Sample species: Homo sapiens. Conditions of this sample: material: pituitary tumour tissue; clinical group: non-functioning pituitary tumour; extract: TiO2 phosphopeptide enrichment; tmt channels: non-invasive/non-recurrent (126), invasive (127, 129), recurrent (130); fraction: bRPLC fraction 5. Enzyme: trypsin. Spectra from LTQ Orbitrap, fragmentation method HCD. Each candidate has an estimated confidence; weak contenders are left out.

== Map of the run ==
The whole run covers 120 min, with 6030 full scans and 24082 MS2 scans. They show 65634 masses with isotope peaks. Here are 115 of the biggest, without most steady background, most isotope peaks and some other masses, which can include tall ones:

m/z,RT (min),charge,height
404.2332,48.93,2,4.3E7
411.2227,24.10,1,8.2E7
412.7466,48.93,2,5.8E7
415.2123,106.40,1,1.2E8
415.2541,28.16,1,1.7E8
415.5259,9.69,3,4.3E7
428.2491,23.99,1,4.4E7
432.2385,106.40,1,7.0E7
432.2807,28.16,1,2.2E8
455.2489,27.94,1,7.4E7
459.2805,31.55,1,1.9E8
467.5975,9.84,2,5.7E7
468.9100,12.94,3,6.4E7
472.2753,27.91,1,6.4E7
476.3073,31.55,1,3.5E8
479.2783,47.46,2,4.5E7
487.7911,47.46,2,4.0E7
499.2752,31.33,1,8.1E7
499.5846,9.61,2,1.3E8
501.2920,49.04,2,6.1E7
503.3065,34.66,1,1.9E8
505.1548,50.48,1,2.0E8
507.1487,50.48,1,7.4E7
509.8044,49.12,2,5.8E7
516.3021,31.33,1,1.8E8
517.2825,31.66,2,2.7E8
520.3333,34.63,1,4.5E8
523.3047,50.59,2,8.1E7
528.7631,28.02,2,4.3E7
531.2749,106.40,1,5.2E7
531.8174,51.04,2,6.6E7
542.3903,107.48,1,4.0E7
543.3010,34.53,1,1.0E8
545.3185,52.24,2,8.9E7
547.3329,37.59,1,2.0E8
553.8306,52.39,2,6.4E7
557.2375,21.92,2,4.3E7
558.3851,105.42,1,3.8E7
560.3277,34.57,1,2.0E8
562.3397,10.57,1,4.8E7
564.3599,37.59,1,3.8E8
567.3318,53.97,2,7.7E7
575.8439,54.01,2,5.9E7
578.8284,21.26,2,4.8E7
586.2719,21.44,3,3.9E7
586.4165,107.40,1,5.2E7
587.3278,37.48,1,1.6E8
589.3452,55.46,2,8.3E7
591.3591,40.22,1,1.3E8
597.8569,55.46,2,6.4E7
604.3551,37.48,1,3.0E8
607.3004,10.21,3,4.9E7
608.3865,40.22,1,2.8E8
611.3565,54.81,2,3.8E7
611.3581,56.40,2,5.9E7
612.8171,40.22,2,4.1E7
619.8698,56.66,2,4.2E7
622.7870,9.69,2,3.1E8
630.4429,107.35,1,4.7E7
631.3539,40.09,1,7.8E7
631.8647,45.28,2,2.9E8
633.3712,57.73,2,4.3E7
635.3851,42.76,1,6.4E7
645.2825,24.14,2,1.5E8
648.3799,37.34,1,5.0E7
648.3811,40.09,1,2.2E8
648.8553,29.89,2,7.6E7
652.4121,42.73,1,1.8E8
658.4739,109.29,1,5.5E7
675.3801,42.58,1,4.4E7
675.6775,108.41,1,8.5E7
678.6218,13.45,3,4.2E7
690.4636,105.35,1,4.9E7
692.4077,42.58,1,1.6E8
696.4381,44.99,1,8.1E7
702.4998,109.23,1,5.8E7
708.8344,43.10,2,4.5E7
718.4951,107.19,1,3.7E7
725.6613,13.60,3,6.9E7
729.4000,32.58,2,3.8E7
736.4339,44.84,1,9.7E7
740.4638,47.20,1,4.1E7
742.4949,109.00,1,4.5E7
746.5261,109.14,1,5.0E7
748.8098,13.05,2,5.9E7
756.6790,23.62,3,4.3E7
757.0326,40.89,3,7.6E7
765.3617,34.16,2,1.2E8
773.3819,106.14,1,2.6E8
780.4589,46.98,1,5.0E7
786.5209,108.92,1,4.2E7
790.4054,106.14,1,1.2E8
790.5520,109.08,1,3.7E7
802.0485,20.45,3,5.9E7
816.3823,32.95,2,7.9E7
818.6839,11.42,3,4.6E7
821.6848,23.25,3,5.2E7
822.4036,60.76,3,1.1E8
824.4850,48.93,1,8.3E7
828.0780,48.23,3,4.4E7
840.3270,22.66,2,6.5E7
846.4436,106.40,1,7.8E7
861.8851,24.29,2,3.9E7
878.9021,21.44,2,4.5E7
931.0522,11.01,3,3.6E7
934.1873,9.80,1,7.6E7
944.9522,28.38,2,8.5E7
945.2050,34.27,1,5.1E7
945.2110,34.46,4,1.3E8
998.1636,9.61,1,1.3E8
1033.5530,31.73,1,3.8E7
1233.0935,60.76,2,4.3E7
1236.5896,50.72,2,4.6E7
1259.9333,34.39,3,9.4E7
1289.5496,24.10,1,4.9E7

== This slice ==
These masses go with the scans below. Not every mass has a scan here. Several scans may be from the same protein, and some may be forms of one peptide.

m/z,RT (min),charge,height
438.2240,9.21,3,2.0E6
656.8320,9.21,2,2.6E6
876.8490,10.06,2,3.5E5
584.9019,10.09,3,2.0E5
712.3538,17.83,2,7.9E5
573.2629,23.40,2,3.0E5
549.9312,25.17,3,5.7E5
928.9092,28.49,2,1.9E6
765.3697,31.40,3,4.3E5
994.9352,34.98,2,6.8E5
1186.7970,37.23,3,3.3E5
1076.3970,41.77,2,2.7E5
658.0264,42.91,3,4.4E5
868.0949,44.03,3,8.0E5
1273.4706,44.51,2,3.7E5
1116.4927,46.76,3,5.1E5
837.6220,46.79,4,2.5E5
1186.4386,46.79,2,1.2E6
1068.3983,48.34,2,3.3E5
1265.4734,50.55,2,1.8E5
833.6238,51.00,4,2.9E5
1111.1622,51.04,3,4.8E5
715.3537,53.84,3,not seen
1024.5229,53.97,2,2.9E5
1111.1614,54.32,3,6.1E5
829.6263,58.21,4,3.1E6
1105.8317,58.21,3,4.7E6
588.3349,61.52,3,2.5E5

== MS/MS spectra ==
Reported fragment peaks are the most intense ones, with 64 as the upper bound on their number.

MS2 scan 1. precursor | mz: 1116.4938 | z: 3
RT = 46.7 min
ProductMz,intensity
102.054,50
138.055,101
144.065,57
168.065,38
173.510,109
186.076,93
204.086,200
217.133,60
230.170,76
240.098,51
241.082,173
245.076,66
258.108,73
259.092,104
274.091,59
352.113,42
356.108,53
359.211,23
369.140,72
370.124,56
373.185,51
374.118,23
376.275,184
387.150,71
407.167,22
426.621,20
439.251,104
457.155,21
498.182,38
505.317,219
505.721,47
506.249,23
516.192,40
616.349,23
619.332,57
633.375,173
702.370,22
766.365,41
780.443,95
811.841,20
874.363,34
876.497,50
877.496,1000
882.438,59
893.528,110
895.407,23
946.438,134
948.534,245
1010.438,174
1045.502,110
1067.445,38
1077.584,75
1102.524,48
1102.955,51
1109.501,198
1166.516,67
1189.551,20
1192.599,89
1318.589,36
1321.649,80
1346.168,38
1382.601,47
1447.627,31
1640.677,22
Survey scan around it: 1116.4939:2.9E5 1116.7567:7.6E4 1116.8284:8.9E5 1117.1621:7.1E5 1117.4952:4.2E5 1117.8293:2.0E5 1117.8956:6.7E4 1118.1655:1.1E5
Top hit: (+229.16)-EM(+15.99)LM(+15.99)EDVGSEEEQEEEDEAPFQEK(+229.16)
Conf.: very strong
Protein: Nuclear ubiquitous casein and cyclin-dependent kinase substrate 1 (NUCKS1, Q9H1E3)
Interpreted peaks:
102.05 → immonium E
230.17 → cleaved tag
240.10 → int. EQ-H2O
241.08 → int. EE-H2O
245.08 → int. ED
258.11 → int. EQ
259.09 → int. EE
356.11 → int. EED-H2O
359.21 → b1
369.14 → int. EEQ-H2O
373.19 → int. PFQ
374.12 → int. EED
376.28 → y1
387.15 → int. EEQ
439.25 → y5++
505.32 → y2
506.25 → b2
516.19 → int. EEEQ
616.35 → y3-NH3
619.33 → b3
633.38 → y3
702.37 → b4-CH4SO
766.37 → b4
780.44 → y4
877.50 → y5
895.41 → b5
946.44 → b6-CH4SO
948.53 → y6
1010.44 → b6
1045.50 → b7-CH4SO
1077.58 → y7
1102.52 → b8-CH4SO
1109.50 → b7
1166.52 → b8
1189.55 → b9-CH4SO
1192.60 → y8
1321.65 → y9
1382.60 → b10
1640.68 → b12

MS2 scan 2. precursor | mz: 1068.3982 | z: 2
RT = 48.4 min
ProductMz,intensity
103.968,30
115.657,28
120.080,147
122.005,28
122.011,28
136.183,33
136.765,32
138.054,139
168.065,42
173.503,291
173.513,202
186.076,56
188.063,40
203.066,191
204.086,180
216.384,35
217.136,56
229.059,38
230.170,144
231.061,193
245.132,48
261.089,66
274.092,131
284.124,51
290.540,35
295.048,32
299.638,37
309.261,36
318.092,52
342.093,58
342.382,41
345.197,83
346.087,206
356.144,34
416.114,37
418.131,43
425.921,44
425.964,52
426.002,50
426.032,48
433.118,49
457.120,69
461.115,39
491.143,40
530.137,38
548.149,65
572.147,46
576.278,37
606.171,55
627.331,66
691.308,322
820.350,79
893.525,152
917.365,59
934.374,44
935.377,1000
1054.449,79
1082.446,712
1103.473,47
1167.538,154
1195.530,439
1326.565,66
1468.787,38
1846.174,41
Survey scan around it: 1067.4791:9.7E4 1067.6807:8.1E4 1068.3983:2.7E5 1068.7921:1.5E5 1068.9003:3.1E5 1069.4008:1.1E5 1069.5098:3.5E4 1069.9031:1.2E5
Top hit: (+229.16)-DSGSDEDFLMEDDDDSD
Conf.: very strong
Protein: Nuclear ubiquitous casein and cyclin-dependent kinase substrate 1 (NUCKS1, Q9H1E3)
Interpreted peaks:
120.08 → immonium F
203.07 → y2-H2O
217.14 → int. LM-CO
230.17 → cleaved tag
231.06 → int. DD
245.13 → int. LM
261.09 → int. ME
318.09 → y3-H2O
345.20 → b1
346.09 → int. DDD
433.12 → y4-H2O
461.12 → int. DDDD
491.14 → int. MEDD
548.15 → y5-H2O
576.28 → b4
691.31 → b5
820.35 → b6
917.37 → b7-H2O
935.38 → b7
1054.45 → a8
1082.45 → b8
1167.54 → a9
1195.53 → b9
1326.57 → b10

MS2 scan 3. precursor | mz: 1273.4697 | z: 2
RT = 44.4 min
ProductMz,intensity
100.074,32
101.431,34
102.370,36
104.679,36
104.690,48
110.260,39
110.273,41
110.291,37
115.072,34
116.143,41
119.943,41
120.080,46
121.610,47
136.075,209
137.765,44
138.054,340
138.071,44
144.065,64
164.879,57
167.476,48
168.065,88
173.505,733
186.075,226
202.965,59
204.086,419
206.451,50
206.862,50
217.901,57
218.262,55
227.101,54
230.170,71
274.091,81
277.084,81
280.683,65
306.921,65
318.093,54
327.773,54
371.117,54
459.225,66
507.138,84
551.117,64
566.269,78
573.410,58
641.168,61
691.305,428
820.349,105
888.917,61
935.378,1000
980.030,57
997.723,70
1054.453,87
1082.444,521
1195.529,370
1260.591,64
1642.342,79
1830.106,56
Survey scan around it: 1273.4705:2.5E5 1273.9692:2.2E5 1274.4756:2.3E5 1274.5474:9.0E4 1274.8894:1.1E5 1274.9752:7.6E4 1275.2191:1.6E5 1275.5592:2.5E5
Relative to scan 2, this peptide measures about 410.14 Da heavier. Shared peaks include scan 2's b5, b6, b7, b8 and b9.
Top hit: (+229.16)-DSGSDEDFLM(+15.99)EDDDDSDYGSS
Conf.: moderate
Protein: Nuclear ubiquitous casein and cyclin-dependent kinase substrate 1 (NUCKS1, Q9H1E3), if the peptide is right
Interpreted peaks:
120.08 → immonium F
136.08 → immonium Y
230.17 → cleaved tag
318.09 → int. DDS
507.14 → int. M(+15.99)EDD
691.31 → b5
820.35 → b6
935.38 → b7
1054.45 → a8
1082.44 → b8
1195.53 → b9

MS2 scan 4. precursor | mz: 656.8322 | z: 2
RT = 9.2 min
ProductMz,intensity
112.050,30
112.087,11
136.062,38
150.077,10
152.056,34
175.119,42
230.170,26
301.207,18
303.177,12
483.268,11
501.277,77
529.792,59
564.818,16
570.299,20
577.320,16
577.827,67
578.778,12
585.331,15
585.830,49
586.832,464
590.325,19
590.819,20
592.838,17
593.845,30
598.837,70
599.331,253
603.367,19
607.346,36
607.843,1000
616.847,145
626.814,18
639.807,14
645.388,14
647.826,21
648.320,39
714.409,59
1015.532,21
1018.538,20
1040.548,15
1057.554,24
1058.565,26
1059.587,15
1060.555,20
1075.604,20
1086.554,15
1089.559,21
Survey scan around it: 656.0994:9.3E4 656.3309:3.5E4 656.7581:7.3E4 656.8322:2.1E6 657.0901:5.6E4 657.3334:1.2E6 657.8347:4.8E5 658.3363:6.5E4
Top hit: (+229.16)-ASTRS(+79.97)PTQR
Conf.: very strong
Protein: Pleckstrin homology domain-containing family M member 2 (PLEKHM2, Q8IWE5)
Interpreted peaks:
112.09 → immonium R-NH3
175.12 → y1
230.17 → cleaved tag
301.21 → b1
303.18 → y2
483.27 → y4-H2O
501.28 → y4
570.30 → y5-H3PO4
607.84 → prec-H3PO4++
645.39 → b4
647.83 → prec-H2O++
648.32 → prec-NH3++
714.41 → b5-H3PO4

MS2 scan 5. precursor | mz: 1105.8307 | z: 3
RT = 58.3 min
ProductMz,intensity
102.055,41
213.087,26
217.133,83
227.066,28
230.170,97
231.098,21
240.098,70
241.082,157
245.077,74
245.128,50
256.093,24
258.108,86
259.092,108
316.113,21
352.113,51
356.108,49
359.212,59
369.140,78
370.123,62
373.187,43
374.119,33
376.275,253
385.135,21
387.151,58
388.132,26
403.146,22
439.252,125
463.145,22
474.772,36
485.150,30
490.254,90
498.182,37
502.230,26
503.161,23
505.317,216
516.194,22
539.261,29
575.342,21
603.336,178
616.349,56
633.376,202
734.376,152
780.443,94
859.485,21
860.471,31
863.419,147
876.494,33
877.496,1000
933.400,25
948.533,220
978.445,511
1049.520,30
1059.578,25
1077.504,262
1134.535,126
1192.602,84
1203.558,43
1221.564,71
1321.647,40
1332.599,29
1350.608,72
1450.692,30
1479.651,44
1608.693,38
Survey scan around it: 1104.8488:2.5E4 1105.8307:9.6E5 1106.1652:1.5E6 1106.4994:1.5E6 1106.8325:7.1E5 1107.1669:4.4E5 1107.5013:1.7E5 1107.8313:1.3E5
Relative to scan 1, the neutral mass is about 31.99 Da lighter. Shared peaks include that scan's y2, y3, y4, y5, y5++, y6, y8 and y9. Moved by the same mass: that scan's b4 to 734.38, b5 to 863.42, b6 to 978.45, b7 to 1077.50, b8 to 1134.54.
Top hit: (+229.16)-EMLMEDVGSEEEQEEEDEAPFQEK(+229.16)
Conf.: very strong
Protein: Nuclear ubiquitous casein and cyclin-dependent kinase substrate 1 (NUCKS1, Q9H1E3)
Interpreted peaks:
102.06 → immonium E
217.13 → int. PF-CO
227.07 → int. ED-H2O
230.17 → cleaved tag
231.10 → int. EE-CO
240.10 → int. EQ-H2O
241.08 → int. EE-H2O
245.08 → int. ED
245.13 → int. PF
258.11 → int. EQ
259.09 → int. EE
316.11 → int. DEA
356.11 → int. EED-H2O
359.21 → b1
369.14 → int. EEQ-H2O
370.12 → int. EEE-H2O
373.19 → int. PFQ
374.12 → int. EED
376.28 → y1
387.15 → int. EEQ
388.13 → int. EEE
403.15 → int. GSEE
439.25 → y5++
474.77 → y6++
490.25 → b2
502.23 → int. PFQE
503.16 → int. EEED
505.32 → y2
516.19 → int. EEEQ
575.34 → a3
603.34 → b3
616.35 → y3-NH3
633.38 → y3
734.38 → b4
780.44 → y4
859.49 → y5-H2O
860.47 → y5-NH3
863.42 → b5
877.50 → y5
948.53 → y6
978.45 → b6
1049.52 → a7
1077.50 → b7
1134.54 → b8
1192.60 → y8
1203.56 → b9-H2O
1221.56 → b9
1321.65 → y9
1332.60 → b10-H2O
1350.61 → b10
1450.69 → y10
1479.65 → b11
1608.69 → b12

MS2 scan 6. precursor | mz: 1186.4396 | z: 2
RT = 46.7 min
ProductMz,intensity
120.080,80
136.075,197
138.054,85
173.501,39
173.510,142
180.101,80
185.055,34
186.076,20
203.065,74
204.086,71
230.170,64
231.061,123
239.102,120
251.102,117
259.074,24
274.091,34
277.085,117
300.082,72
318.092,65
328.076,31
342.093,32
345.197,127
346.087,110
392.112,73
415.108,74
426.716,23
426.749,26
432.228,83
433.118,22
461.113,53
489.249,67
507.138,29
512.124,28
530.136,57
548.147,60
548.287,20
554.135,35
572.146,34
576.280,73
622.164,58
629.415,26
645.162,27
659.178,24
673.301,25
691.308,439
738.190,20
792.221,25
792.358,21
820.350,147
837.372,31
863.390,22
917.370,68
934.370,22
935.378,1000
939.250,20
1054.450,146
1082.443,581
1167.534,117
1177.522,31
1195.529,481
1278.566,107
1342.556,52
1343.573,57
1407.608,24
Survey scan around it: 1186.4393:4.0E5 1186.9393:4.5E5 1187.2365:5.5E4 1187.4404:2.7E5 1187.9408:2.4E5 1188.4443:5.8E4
Against scan 2, this peptide measures about 236.08 Da heavier. Recurring here: scan 2's b1, b4, b5, b6, b7, b8 and b9.
Top hit: (+229.16)-DSGSDEDFLM(+15.99)EDDDDSDYG
Conf.: very strong
Protein: Nuclear ubiquitous casein and cyclin-dependent kinase substrate 1 (NUCKS1, Q9H1E3)
Interpreted peaks:
120.08 → immonium F
136.08 → immonium Y
185.06 → int. SD-H2O
203.07 → int. SD
230.17 → cleaved tag
231.06 → int. DD
239.10 → y2
259.07 → int. M(+15.99)E-H2O
277.09 → int. M(+15.99)E
300.08 → int. DDS-H2O
318.09 → int. DDS
345.20 → b1
346.09 → int. DDD
392.11 → int. M(+15.99)ED
432.23 → b2
433.12 → int. DDDS
461.11 → int. DDDD
489.25 → b3
507.14 → int. M(+15.99)EDD
548.29 → a4
576.28 → b4
673.30 → b5-H2O
691.31 → b5
792.36 → a6
820.35 → b6
917.37 → b7-H2O
935.38 → b7
1054.45 → a8
1082.44 → b8
1167.53 → a9
1177.52 → b9-H2O
1195.53 → b9
1278.57 → b10-CH4SO
1342.56 → b10
1407.61 → b11-CH4SO

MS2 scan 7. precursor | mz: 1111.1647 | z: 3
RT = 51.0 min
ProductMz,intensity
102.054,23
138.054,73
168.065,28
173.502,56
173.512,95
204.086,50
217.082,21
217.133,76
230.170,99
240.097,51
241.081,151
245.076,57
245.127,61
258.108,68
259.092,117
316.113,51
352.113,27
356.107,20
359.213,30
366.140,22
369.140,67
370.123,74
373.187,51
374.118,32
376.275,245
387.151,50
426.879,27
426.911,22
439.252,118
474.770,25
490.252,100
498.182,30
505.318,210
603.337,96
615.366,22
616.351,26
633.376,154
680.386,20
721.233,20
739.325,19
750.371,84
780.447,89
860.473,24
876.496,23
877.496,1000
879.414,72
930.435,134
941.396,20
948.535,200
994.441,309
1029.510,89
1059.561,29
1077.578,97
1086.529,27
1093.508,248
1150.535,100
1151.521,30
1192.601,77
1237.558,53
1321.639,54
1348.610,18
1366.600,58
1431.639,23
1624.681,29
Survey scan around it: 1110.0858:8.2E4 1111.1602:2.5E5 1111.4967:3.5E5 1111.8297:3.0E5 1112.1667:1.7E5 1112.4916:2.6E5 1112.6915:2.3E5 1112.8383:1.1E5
Compared with scan 1, this peptide measures about 15.99 Da lighter. The peaks in common include that scan's y3, y4, y5, y5++, y6, y7, y8 and y9. Shifted by that mass: scan 1's b2 to 490.25, b3 to 603.34, b4 to 750.37, b5 to 879.41, b6 to 994.44.
Top hit: (+229.16)-EMLM(+15.99)EDVGSEEEQEEEDEAPFQEK(+229.16)
Conf.: very strong
Protein: Nuclear ubiquitous casein and cyclin-dependent kinase substrate 1 (NUCKS1, Q9H1E3)
Interpreted peaks:
102.05 → immonium E
217.08 → int. SE
217.13 → int. PF-CO
230.17 → cleaved tag
240.10 → int. EQ-H2O
241.08 → int. EE-H2O
245.08 → int. ED
245.13 → int. PF
258.11 → int. EQ
259.09 → int. EE
316.11 → int. DEA
356.11 → int. EED-H2O
359.21 → b1
369.14 → int. EEQ-H2O
373.19 → int. PFQ
374.12 → int. EED
376.28 → y1
387.15 → int. EEQ
439.25 → y5++
474.77 → y6++
490.25 → b2
505.32 → y2
603.34 → b3
615.37 → y3-H2O
616.35 → y3-NH3
633.38 → y3
750.37 → b4
780.45 → y4
860.47 → y5-NH3
877.50 → y5
879.41 → b5
948.54 → y6
994.44 → b6
1029.51 → b7-CH4SO
1059.56 → y7-H2O
1077.58 → y7
1086.53 → b8-CH4SO
1093.51 → b7
1150.54 → b8
1192.60 → y8
1237.56 → b9
1321.64 → y9
1366.60 → b10
1624.68 → b12

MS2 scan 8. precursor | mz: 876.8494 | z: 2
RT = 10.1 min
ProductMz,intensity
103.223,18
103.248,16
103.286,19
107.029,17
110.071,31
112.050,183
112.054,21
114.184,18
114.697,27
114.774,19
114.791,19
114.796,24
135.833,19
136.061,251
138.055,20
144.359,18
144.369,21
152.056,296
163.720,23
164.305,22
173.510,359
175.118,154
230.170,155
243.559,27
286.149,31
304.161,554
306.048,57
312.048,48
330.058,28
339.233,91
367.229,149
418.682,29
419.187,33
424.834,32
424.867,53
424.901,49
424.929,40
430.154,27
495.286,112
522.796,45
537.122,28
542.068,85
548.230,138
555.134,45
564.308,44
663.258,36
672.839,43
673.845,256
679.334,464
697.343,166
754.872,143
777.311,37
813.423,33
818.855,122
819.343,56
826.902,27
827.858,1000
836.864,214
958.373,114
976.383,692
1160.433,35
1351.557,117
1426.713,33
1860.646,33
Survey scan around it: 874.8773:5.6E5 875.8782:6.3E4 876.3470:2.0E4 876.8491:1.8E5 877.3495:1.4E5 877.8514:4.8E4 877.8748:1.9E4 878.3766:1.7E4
Top hit: (+229.16)-HQS(+79.97)DPSEDEDER
Conf.: very strong
Protein: Serine/threonine-protein kinase Sgk3 (SGK3, Q96BR1)
Interpreted peaks:
110.07 → immonium H
175.12 → y1
230.17 → cleaved tag
286.15 → y2-H2O
304.16 → y2
339.23 → a1
367.23 → b1
419.19 → y3
495.29 → b2
548.23 → y4
564.31 → b3-H3PO4
663.26 → y5
679.33 → b4-H3PO4
777.31 → b4
827.86 → prec-H3PO4++
958.37 → y8-H2O
976.38 → y8
1160.43 → y10-H3PO4
1351.56 → b10-H3PO4

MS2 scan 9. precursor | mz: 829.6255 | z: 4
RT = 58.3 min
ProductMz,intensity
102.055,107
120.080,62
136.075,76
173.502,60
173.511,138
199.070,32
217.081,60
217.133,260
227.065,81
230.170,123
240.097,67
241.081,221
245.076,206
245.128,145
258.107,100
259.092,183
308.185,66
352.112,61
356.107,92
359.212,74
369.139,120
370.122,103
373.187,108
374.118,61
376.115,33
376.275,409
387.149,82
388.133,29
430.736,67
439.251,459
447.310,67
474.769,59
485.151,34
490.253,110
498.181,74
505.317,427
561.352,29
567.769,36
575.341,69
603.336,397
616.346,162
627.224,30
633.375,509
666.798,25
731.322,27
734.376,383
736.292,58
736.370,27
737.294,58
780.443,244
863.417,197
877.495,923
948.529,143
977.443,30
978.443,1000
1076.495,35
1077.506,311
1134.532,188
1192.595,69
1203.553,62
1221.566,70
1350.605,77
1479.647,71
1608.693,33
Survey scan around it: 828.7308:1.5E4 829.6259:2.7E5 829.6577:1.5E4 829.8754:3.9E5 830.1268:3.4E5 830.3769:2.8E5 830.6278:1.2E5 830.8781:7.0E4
Same neutral mass as scan 5, in a different charge state and at about the same time. Shared peaks include scan 5's y2, y3, y4, y5, y5++, y6, y6++ and y8.
Top hit: (+229.16)-EMLMEDVGSEEEQEEEDEAPFQEK(+229.16)
Conf.: very strong
Protein: Nuclear ubiquitous casein and cyclin-dependent kinase substrate 1 (NUCKS1, Q9H1E3)
Interpreted peaks:
102.06 → immonium E
120.08 → immonium F
199.07 → int. SE-H2O
217.08 → int. SE
217.13 → int. PF-CO
227.07 → int. ED-H2O
230.17 → cleaved tag
240.10 → int. EQ-H2O
241.08 → int. EE-H2O
245.08 → int. ED
245.13 → int. PF
258.11 → int. EQ
259.09 → int. EE
308.19 → y3-H2O++
356.11 → int. EED-H2O
359.21 → b1
369.14 → int. EEQ-H2O
370.12 → int. EEE-H2O
373.19 → int. PFQ
374.12 → int. EED
376.12 → int. MED
376.28 → y1
387.15 → int. EEQ
388.13 → int. EEE
430.74 → y5-NH3++
439.25 → y5++
474.77 → y6++
490.25 → b2
505.32 → y2
575.34 → a3
603.34 → b3
616.35 → y3-NH3
633.38 → y3
734.38 → b4
780.44 → y4
863.42 → b5
877.50 → y5
948.53 → y6
978.44 → b6
1077.51 → b7
1134.53 → b8
1192.60 → y8
1203.55 → b9-H2O
1221.57 → b9
1350.61 → b10
1479.65 → b11
1608.69 → b12

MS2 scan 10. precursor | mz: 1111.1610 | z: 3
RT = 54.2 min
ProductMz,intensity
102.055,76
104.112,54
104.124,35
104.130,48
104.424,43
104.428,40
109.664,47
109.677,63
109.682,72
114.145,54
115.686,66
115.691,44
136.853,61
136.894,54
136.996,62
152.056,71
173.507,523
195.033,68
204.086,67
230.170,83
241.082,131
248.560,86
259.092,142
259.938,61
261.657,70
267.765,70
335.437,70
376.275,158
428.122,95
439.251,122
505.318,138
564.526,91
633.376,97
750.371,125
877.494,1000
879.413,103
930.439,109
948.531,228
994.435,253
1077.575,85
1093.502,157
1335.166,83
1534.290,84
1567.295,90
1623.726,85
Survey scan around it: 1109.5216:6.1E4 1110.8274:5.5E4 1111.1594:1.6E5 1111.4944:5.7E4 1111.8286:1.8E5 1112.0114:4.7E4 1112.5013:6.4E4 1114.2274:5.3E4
Same precursor as scan 7, but 3 min later. A modification may sit on another residue here, which would move the fragments between the two sites. Recurring here: scan 7's b7, y1, y2, y3, y5, y5++, y6 and y7.
Top hit: (+229.16)-EM(+15.99)LMEDVGSEEEQEEEDEAPFQEK(+229.16)
Conf.: weak
Close rivals: (+229.16)-EMLM(+15.99)EDVGSEEEQEEEDEAPFQEK(+229.16) - very weak
Protein: Nuclear ubiquitous casein and cyclin-dependent kinase substrate 1 (NUCKS1, Q9H1E3)
Interpreted peaks (first sequence):
102.06 → immonium E
230.17 → cleaved tag
241.08 → int. EE-H2O
259.09 → int. EE
376.28 → y1
439.25 → y5++
505.32 → y2
633.38 → y3
750.37 → b4
877.49 → y5
879.41 → b5
930.44 → b6-CH4SO
948.53 → y6
994.44 → b6
1077.58 → y7
1093.50 → b7

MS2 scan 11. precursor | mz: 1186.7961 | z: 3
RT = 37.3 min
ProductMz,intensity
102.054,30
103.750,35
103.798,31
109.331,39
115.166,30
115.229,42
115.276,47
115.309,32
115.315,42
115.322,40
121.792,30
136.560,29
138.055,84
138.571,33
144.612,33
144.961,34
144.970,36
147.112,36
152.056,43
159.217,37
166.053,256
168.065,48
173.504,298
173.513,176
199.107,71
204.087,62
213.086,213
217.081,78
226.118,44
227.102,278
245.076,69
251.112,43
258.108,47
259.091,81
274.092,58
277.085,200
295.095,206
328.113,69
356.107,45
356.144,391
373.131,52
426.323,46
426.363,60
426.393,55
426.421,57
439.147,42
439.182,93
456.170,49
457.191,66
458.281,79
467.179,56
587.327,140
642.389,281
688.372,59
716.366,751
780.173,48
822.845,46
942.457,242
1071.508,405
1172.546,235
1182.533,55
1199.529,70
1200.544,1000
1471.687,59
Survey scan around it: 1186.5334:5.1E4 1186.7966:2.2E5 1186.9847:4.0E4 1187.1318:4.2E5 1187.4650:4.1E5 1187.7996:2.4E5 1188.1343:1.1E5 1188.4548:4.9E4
Top hit: (+229.16)-VEEEPEEEPEETAEDTTEDTEQDEDEEM(+15.99)
Conf.: strong
Protein: Endoplasmin (HSP90B1, P14625)
Interpreted peaks:
102.05 → immonium E
166.05 → y1
199.11 → int. EP-CO
217.08 → int. DT
227.10 → int. EP
245.08 → int. ED
258.11 → int. EQ
259.09 → int. EE
277.09 → y2-H2O
295.10 → y2
356.14 → int. EEP
457.19 → int. PEET
458.28 → b2
587.33 → b3
688.37 → a4
716.37 → b4
942.46 → b6
1071.51 → b7
1172.55 → a8
1182.53 → b8-H2O
1200.54 → b8

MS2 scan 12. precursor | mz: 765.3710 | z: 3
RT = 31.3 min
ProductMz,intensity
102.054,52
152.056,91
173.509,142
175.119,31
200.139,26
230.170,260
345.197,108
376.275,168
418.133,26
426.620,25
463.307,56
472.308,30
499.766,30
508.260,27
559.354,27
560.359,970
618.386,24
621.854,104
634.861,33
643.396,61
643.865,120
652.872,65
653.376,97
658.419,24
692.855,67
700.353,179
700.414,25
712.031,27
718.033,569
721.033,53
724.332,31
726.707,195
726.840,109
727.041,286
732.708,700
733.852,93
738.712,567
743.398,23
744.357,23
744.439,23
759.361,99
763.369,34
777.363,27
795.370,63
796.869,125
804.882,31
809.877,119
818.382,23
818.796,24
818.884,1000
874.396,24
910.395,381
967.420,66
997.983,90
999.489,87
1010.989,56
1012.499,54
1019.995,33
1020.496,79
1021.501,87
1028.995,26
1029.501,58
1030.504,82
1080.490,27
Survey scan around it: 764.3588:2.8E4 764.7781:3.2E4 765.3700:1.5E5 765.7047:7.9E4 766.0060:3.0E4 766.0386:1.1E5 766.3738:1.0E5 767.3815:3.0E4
Top hit: (+229.16)-DYSEADGLSERTT(+79.97)PSK(+229.16)
Conf.: strong
Protein: Band 4.1-like protein 1 (EPB41L1, Q9H4G0)
Interpreted peaks:
102.05 → immonium E
230.17 → cleaved tag
345.20 → b1
376.28 → y1
463.31 → y2
499.77 → y6++
508.26 → b2
560.36 → y3
643.40 → y4-H3PO4
643.87 → y10-H3PO4++
692.86 → y10++
724.33 → b4
726.84 → b11++
732.71 → prec-H3PO4+++
744.44 → y5-H3PO4
759.36 → prec-H2O+++
777.36 → b12++
795.37 → b5
818.88 → b13-H3PO4++
910.40 → b6
967.42 → b7

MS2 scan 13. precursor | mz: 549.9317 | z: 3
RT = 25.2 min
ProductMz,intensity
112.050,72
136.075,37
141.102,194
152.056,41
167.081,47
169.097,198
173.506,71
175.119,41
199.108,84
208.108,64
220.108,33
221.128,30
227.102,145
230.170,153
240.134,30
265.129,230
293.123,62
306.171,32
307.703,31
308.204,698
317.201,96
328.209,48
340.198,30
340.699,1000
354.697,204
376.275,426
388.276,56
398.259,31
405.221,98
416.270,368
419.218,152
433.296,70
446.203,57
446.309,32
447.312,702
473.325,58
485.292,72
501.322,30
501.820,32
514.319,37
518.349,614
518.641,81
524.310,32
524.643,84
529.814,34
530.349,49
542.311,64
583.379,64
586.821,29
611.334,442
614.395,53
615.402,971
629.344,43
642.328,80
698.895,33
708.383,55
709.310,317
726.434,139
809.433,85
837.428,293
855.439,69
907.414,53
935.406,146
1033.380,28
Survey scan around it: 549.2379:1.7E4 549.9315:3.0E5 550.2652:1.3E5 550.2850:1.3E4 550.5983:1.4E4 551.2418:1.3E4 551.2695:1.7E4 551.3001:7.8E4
Top hit: (+229.16)-SVS(+79.97)GS(+79.97)PEPAAK(+229.16)
Conf.: very strong
Protein: Serine/arginine repetitive matrix protein 1 (SRRM1, Q8IYB3)
Interpreted peaks:
141.10 → int. PA-CO
169.10 → int. PA
199.11 → int. PE-CO
227.10 → int. PE
230.17 → cleaved tag
240.13 → int. PAA
308.20 → y4++
317.20 → b1
376.28 → y1
388.28 → a2
398.26 → b2-H2O
416.27 → b2
447.31 → y2
485.29 → b3-H3PO4
501.32 → y3-NH3
518.35 → y3
542.31 → b4-H3PO4
615.40 → y4
709.31 → b5-H3PO4
726.43 → y5-H2O
935.41 → b7-H3PO4
1033.38 → b7

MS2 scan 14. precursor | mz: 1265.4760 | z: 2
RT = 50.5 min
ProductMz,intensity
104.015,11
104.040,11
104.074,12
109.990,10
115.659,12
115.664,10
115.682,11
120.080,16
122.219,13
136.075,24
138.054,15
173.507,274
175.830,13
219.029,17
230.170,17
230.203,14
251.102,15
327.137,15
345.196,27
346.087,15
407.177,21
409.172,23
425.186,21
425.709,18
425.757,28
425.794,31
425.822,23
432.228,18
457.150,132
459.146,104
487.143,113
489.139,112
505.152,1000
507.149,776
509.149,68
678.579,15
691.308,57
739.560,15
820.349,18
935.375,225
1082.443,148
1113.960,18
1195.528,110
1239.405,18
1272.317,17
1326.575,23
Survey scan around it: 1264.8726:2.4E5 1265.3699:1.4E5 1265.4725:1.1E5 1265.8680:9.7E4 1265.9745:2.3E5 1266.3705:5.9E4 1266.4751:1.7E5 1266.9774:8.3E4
Relative to scan 2, this peptide measures about 394.16 Da heavier. Recurring here: scan 2's b1, b5, b6, b7, b8, b9 and b10.
Top hit: (+229.16)-DSGSDEDFLMEDDDDSDYGSS
Conf.: strong
Protein: Nuclear ubiquitous casein and cyclin-dependent kinase substrate 1 (NUCKS1, Q9H1E3)
Interpreted peaks:
120.08 → immonium F
136.08 → immonium Y
230.17 → cleaved tag
345.20 → b1
432.23 → b2
691.31 → b5
820.35 → b6
935.38 → b7
1082.44 → b8
1195.53 → b9
1326.58 → b10

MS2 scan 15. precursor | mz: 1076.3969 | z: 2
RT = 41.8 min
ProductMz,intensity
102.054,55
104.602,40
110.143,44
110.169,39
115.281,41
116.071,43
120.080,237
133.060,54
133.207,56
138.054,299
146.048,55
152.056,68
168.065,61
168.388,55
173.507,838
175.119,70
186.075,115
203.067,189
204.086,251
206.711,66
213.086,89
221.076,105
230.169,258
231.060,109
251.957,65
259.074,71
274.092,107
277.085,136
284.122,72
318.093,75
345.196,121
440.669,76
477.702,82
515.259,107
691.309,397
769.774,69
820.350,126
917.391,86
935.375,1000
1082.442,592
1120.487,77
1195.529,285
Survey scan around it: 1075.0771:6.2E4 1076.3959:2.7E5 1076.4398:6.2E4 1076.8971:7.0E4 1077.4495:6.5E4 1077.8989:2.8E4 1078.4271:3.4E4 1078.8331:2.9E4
Against scan 2, the neutral mass is about 16.00 Da heavier. Recurring here: that scan's b1, b5, b6, b7, b8 and b9.
Top hit: (+229.16)-DSGSDEDFLM(+15.99)EDDDDSD
Conf.: strong
Protein: Nuclear ubiquitous casein and cyclin-dependent kinase substrate 1 (NUCKS1, Q9H1E3)
Interpreted peaks:
102.05 → immonium E
120.08 → immonium F
203.07 → y2-H2O
221.08 → y2
230.17 → cleaved tag
231.06 → int. DD
259.07 → int. M(+15.99)E-H2O
277.09 → int. M(+15.99)E
318.09 → y3-H2O
345.20 → b1
691.31 → b5
820.35 → b6
935.38 → b7
1082.44 → b8
1195.53 → b9

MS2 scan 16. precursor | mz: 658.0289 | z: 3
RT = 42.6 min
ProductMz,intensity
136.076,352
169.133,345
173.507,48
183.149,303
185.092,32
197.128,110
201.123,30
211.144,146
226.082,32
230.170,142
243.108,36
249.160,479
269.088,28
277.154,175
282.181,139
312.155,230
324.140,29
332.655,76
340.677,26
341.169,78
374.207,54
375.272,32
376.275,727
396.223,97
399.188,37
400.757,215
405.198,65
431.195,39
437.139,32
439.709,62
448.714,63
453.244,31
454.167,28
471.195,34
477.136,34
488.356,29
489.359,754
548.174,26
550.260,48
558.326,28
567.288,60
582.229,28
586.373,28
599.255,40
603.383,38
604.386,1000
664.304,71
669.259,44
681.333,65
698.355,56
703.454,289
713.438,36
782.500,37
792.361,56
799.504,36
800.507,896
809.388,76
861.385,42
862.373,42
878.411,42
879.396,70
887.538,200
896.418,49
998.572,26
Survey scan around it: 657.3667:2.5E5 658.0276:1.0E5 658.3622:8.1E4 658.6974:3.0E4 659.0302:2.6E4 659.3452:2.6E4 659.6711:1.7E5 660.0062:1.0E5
Top hit: LYPIANGNNQSPVDIK(+229.16)
Conf.: very strong
Protein: Carbonic anhydrase 1 (CA1, P00915)
Interpreted peaks:
136.08 → immonium Y
169.13 → int. PV-CO
183.15 → int. PI-CO
185.09 → int. SP
197.13 → int. PV
211.14 → int. PI
230.17 → cleaved tag
243.11 → int. NQ
249.16 → a2
277.15 → b2
282.18 → int. PIA
312.16 → int. PVD
374.21 → b3
376.28 → y1
396.22 → int. PIAN
399.19 → int. SPVD
400.76 → y5++
453.24 → int. PIANG
489.36 → y2
558.33 → b5
567.29 → int. PIANGN
586.37 → y3-H2O
604.39 → y3
703.45 → y4
782.50 → y5-H2O
800.51 → y5
887.54 → y6
998.57 → y7-NH3

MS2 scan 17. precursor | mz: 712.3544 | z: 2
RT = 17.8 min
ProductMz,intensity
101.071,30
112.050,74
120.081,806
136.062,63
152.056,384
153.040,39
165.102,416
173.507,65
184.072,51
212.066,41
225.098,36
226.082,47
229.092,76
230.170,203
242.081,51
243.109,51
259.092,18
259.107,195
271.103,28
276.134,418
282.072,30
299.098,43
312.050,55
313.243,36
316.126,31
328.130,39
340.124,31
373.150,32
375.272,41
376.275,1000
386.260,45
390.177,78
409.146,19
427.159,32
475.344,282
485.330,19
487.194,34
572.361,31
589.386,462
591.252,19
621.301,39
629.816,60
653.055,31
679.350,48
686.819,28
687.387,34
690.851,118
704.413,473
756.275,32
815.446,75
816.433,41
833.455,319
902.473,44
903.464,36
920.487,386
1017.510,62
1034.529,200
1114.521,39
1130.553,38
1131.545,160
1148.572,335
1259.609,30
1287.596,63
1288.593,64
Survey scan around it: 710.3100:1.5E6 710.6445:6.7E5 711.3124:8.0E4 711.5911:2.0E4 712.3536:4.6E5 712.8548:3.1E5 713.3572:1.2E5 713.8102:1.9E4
Top hit: FQNNSEDNVK(+229.16)
Conf.: very strong
Protein: GRIP and coiled-coil domain-containing protein 2 (GCC2, Q8IWJ2)
Interpreted peaks:
101.07 → immonium Q
120.08 → immonium F
229.09 → int. NN
230.17 → cleaved tag
243.11 → int. QN
259.11 → b2-NH3
276.13 → b2
316.13 → int. NNS
373.15 → b3-NH3
376.28 → y1
390.18 → b3
475.34 → y2
487.19 → b4-NH3
572.36 → y3-NH3
589.39 → y3
591.25 → b5
629.82 → y9-H2O++
687.39 → y4-NH3
704.41 → y4
815.45 → y5-H2O
816.43 → y5-NH3
833.46 → y5
902.47 → y6-H2O
903.46 → y6-NH3
920.49 → y6
1017.51 → y7-NH3
1034.53 → y7
1130.55 → y8-H2O
1131.55 → y8-NH3
1148.57 → y8
1259.61 → y9-NH3

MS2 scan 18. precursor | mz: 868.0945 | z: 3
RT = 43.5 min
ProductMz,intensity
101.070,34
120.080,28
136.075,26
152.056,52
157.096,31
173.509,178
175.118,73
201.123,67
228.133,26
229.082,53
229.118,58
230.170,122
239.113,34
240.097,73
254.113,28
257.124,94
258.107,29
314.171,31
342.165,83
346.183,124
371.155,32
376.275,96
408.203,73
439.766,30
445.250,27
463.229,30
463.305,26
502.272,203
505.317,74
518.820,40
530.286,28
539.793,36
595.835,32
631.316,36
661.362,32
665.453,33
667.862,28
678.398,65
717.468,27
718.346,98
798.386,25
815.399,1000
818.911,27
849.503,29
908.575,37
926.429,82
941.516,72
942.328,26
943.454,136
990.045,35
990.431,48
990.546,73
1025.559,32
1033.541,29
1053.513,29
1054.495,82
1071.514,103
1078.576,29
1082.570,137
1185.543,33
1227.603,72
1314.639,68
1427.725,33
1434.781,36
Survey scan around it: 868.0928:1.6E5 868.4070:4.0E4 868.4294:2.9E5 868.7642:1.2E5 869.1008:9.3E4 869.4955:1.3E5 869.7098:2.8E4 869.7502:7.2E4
Top hit: (+42.01)-ADLDS(+79.97)PPK(+229.16)LSGVQQPSEGVGGGR
Conf.: very strong
Protein: Conserved oligomeric Golgi complex subunit 4 (COG4, Q9H9E3)
Interpreted peaks:
101.07 → immonium Q
157.10 → int. GV
175.12 → y1
201.12 → int. LS
228.13 → int. VQ
229.08 → b2
229.12 → int. DL
230.17 → cleaved tag
257.12 → int. QQ
314.17 → a3
342.17 → b3
346.18 → y4
371.16 → int. PSEG
408.20 → y9++
445.25 → y5
463.23 → y10-H2O++
502.27 → y6
595.84 → b9-H3PO4++
631.32 → y7
665.45 → int. PPK(+229.16)L
667.86 → b11-H3PO4++
718.35 → y8
815.40 → y9
926.43 → y10-NH3
941.52 → y17++
943.45 → y10
990.05 → y18++
990.55 → y18++ 13C
1053.51 → y11-H2O
1054.50 → y11-NH3
1071.51 → y11
1227.60 → y13
1314.64 → y14
1427.73 → y15

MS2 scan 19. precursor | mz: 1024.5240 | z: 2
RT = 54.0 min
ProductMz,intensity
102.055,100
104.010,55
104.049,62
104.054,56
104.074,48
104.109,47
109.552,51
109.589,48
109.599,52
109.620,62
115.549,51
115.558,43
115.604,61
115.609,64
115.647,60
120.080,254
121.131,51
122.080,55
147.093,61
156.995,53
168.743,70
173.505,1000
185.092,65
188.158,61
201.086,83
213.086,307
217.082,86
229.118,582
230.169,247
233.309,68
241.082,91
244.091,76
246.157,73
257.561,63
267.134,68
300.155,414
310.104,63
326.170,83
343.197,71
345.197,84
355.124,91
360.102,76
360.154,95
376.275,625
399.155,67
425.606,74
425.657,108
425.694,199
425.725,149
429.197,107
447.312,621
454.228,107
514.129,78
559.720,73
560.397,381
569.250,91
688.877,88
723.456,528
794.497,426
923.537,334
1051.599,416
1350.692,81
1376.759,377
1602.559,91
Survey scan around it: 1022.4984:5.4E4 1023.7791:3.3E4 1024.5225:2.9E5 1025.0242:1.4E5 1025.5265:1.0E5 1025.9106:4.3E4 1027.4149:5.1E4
Top hit: (+229.16)-DPTFVC(+57.02)SGC(+57.02)SFLAK(+229.16) via the M+1 peak
Conf.: weak
Protein: Zinc fingers and homeoboxes protein 3 (ZHX3, Q9H4I2), if the peptide is right
Interpreted peaks:
120.08 → immonium F
230.17 → cleaved tag
345.20 → b1
376.28 → y1
447.31 → y2
560.40 → y3
794.50 → y5

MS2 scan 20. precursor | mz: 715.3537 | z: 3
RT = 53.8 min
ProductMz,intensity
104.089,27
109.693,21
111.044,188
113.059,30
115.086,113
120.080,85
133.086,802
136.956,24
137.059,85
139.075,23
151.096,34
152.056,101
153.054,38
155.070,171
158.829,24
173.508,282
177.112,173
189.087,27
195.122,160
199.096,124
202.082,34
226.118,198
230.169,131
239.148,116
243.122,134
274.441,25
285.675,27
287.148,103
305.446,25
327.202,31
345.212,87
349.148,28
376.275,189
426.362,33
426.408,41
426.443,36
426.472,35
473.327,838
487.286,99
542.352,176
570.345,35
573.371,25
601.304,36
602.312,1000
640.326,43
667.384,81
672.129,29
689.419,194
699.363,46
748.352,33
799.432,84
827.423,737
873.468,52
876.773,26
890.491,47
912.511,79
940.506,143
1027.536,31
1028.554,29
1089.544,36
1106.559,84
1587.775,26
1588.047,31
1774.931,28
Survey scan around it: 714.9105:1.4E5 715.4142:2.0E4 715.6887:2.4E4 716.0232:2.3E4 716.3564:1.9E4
Top hit: (+229.16)-WADPQISESNFS(+79.97)PK(+229.16)
Conf.: very strong
Protein: ADP-ribose pyrophosphatase, mitochondrial (NUDT9, Q9BW91)
Interpreted peaks:
120.08 → immonium F
202.08 → int. SN
226.12 → int. PQ
230.17 → cleaved tag
345.21 → y4-H3PO4++
349.15 → int. SNF
376.28 → y1
473.33 → y2
487.29 → b2
542.35 → y3-H3PO4
602.31 → b3
640.33 → y3
689.42 → y4-H3PO4
699.36 → b4
799.43 → a5
827.42 → b5
890.49 → y6-H3PO4
912.51 → a6
940.51 → b6
1027.54 → b7
1106.56 → y8-H3PO4

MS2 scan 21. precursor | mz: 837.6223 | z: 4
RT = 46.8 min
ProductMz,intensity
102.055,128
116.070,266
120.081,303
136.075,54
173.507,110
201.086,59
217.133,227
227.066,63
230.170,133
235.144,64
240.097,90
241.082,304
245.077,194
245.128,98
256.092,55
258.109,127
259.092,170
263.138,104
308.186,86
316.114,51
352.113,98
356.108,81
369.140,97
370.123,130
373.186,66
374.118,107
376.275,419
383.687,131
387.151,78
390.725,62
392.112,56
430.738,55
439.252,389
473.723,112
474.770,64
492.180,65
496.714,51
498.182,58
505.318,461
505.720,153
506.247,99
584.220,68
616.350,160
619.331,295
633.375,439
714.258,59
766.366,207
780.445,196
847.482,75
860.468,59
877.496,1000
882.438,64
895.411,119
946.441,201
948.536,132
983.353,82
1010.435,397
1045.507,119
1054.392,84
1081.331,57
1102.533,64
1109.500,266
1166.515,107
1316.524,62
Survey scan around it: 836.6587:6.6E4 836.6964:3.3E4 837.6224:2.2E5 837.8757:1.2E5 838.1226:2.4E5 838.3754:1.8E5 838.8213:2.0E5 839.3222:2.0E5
Same neutral mass as scan 1, in a different charge state and at about the same time. Recurring here: that scan's b8, y1, y2, y3, y4, y5, y5++ and y6.
Top hit: (+229.16)-EM(+15.99)LM(+15.99)EDVGSEEEQEEEDEAPFQEK(+229.16)
Conf.: very strong
Protein: Nuclear ubiquitous casein and cyclin-dependent kinase substrate 1 (NUCKS1, Q9H1E3)
Interpreted peaks:
102.06 → immonium E
120.08 → immonium F
201.09 → int. EA
217.13 → int. PF-CO
227.07 → int. ED-H2O
230.17 → cleaved tag
240.10 → int. EQ-H2O
241.08 → int. EE-H2O
245.08 → int. ED
245.13 → int. PF
258.11 → int. EQ
259.09 → int. EE
308.19 → y3-H2O++
316.11 → int. DEA
356.11 → int. EED-H2O
369.14 → int. EEQ-H2O
373.19 → int. PFQ
374.12 → int. EED
376.28 → y1
387.15 → int. EEQ
390.73 → y4++
392.11 → int. M(+15.99)ED
430.74 → y5-NH3++
439.25 → y5++
474.77 → y6++
505.32 → y2
506.25 → b2
616.35 → y3-NH3
619.33 → b3
633.38 → y3
766.37 → b4
780.45 → y4
860.47 → y5-NH3
877.50 → y5
895.41 → b5
946.44 → b6-CH4SO
948.54 → y6
1010.44 → b6
1045.51 → b7-CH4SO
1102.53 → b8-CH4SO
1109.50 → b7
1166.52 → b8

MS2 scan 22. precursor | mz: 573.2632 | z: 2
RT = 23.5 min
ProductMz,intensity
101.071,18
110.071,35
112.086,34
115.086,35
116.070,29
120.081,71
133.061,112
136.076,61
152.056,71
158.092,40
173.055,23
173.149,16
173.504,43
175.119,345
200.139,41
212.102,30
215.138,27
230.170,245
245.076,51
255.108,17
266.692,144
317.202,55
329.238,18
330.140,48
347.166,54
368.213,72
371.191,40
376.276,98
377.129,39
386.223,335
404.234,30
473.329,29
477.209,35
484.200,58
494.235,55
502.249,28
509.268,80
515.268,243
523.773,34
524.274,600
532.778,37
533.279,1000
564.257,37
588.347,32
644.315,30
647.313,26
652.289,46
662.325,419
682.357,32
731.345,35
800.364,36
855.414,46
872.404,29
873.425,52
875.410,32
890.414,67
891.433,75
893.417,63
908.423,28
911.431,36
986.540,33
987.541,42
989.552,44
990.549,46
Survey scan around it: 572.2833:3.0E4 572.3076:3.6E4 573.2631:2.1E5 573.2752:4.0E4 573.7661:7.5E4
Top hit: (+229.16)-SS(+79.97)PAFGDR
Conf.: very strong
Protein: Delta-aminolevulinic acid dehydratase (ALAD, P13716)
Interpreted peaks:
112.09 → immonium R-NH3
120.08 → immonium F
158.09 → y1-NH3
173.06 → int. GD
175.12 → y1
230.17 → cleaved tag
317.20 → b1
330.14 → y3-NH3
347.17 → y3
386.22 → b2-H3PO4
477.21 → y4-NH3
484.20 → b2
494.24 → y4
524.27 → prec-H3PO4++
564.26 → prec-H2O++
644.32 → y6-H2O
652.29 → b4
662.33 → y6
731.35 → y7-H3PO4
873.43 → b7-H3PO4

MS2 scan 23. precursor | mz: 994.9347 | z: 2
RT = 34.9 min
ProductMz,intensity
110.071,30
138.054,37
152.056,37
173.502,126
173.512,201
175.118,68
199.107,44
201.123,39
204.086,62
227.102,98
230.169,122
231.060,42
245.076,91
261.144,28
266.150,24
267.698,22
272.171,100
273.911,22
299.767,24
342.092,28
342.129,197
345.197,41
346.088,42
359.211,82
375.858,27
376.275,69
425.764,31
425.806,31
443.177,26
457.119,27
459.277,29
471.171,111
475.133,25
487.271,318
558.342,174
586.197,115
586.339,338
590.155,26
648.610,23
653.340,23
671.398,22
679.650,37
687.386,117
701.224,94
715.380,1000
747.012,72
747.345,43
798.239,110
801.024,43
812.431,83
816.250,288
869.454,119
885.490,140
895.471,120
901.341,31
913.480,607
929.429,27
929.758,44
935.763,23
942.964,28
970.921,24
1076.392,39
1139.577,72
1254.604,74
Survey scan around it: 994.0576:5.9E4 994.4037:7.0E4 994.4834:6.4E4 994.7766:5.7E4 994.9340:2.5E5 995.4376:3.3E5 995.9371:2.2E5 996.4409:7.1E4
Top hit: (+229.16)-EQVEPTPEDEDDDIE
Conf.: very strong
Protein: Isoform 2 of Retrotransposon-derived protein PEG10 (PEG10, Q86TG7-2) (or a close relative)
Interpreted peaks:
199.11 → int. PT
227.10 → int. EP
230.17 → cleaved tag
231.06 → int. DD
245.08 → int. ED
261.14 → y2
342.13 → int. PED
346.09 → int. DDD
359.21 → b1
443.18 → int. TPED
459.28 → a2
471.17 → int. PEDE
475.13 → int. DEDD
487.27 → b2
558.34 → a3
586.20 → int. PEDED
586.34 → b3
687.39 → a4
701.22 → int. PEDEDD
715.38 → b4
812.43 → b5
885.49 → a6
895.47 → b6-H2O
913.48 → b6
1076.39 → y9
1139.58 → b8
1254.60 → b9

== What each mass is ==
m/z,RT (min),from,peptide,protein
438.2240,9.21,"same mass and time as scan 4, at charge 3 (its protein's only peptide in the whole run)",(+229.16)-ASTRS(+79.97)PTQR,PLEKHM2 (rests on one peptide)
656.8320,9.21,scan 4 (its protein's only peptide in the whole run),(+229.16)-ASTRS(+79.97)PTQR,PLEKHM2 (rests on one peptide)
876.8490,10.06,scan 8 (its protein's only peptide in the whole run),(+229.16)-HQS(+79.97)DPSEDEDER,SGK3 (rests on one peptide)
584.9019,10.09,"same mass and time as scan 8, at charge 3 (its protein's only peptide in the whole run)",(+229.16)-HQS(+79.97)DPSEDEDER,SGK3 (rests on one peptide)
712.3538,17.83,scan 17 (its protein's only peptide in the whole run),FQNNSEDNVK(+229.16),GCC2 (rests on one peptide)
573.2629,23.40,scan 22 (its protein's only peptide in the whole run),(+229.16)-SS(+79.97)PAFGDR,ALAD (rests on one peptide)
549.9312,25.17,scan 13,(+229.16)-SVS(+79.97)GS(+79.97)PEPAAK(+229.16),SRRM1
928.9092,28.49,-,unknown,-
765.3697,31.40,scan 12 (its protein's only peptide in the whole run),(+229.16)-DYSEADGLSERTT(+79.97)PSK(+229.16),EPB41L1 (rests on one peptide)
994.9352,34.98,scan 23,(+229.16)-EQVEPTPEDEDDDIE,PEG10 (or a close relative)
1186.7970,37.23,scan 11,(+229.16)-VEEEPEEEPEETAEDTTEDTEQDEDEEM(+15.99),HSP90B1
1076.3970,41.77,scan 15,(+229.16)-DSGSDEDFLM(+15.99)EDDDDSD,NUCKS1
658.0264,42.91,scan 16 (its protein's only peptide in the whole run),LYPIANGNNQSPVDIK(+229.16),CA1 (rests on one peptide)
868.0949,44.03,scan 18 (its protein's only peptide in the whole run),(+42.01)-ADLDS(+79.97)PPK(+229.16)LSGVQQPSEGVGGGR,COG4 (rests on one peptide)
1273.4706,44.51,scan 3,(+229.16)-DSGSDEDFLM(+15.99)EDDDDSDYGSS (uncertain),"NUCKS1, if the peptide is right"
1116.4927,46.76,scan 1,(+229.16)-EM(+15.99)LM(+15.99)EDVGSEEEQEEEDEAPFQEK(+229.16),NUCKS1
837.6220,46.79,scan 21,(+229.16)-EM(+15.99)LM(+15.99)EDVGSEEEQEEEDEAPFQEK(+229.16),NUCKS1
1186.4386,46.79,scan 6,(+229.16)-DSGSDEDFLM(+15.99)EDDDDSDYG,NUCKS1
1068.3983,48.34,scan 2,(+229.16)-DSGSDEDFLMEDDDDSD,NUCKS1
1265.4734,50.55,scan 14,(+229.16)-DSGSDEDFLMEDDDDSDYGSS,NUCKS1
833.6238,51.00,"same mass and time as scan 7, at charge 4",(+229.16)-EMLM(+15.99)EDVGSEEEQEEEDEAPFQEK(+229.16),NUCKS1
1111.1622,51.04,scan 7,(+229.16)-EMLM(+15.99)EDVGSEEEQEEEDEAPFQEK(+229.16),NUCKS1
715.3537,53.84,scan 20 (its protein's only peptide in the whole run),(+229.16)-WADPQISESNFS(+79.97)PK(+229.16),NUDT9 (rests on one peptide)
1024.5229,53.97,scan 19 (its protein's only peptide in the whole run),(+229.16)-DPTFVC(+57.02)SGC(+57.02)SFLAK(+229.16) via the M+1 peak (uncertain),"ZHX3, if the peptide is right (rests on one peptide)"
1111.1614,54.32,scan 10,(+229.16)-EM(+15.99)LMEDVGSEEEQEEEDEAPFQEK(+229.16) (site uncertain),NUCKS1
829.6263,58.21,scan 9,(+229.16)-EMLMEDVGSEEEQEEEDEAPFQEK(+229.16),NUCKS1
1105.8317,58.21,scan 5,(+229.16)-EMLMEDVGSEEEQEEEDEAPFQEK(+229.16),NUCKS1
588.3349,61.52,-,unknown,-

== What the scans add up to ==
- Scans 1, 2, 5, 6, 7, 9, 10, 14, 15 and 21: 4 peptides of Nuclear ubiquitous casein and cyclin-dependent kinase substrate 1 (NUCKS1, Q9H1E3). These scans cover residues 105-149 of its 243 residues. Scan 3 may belong here too.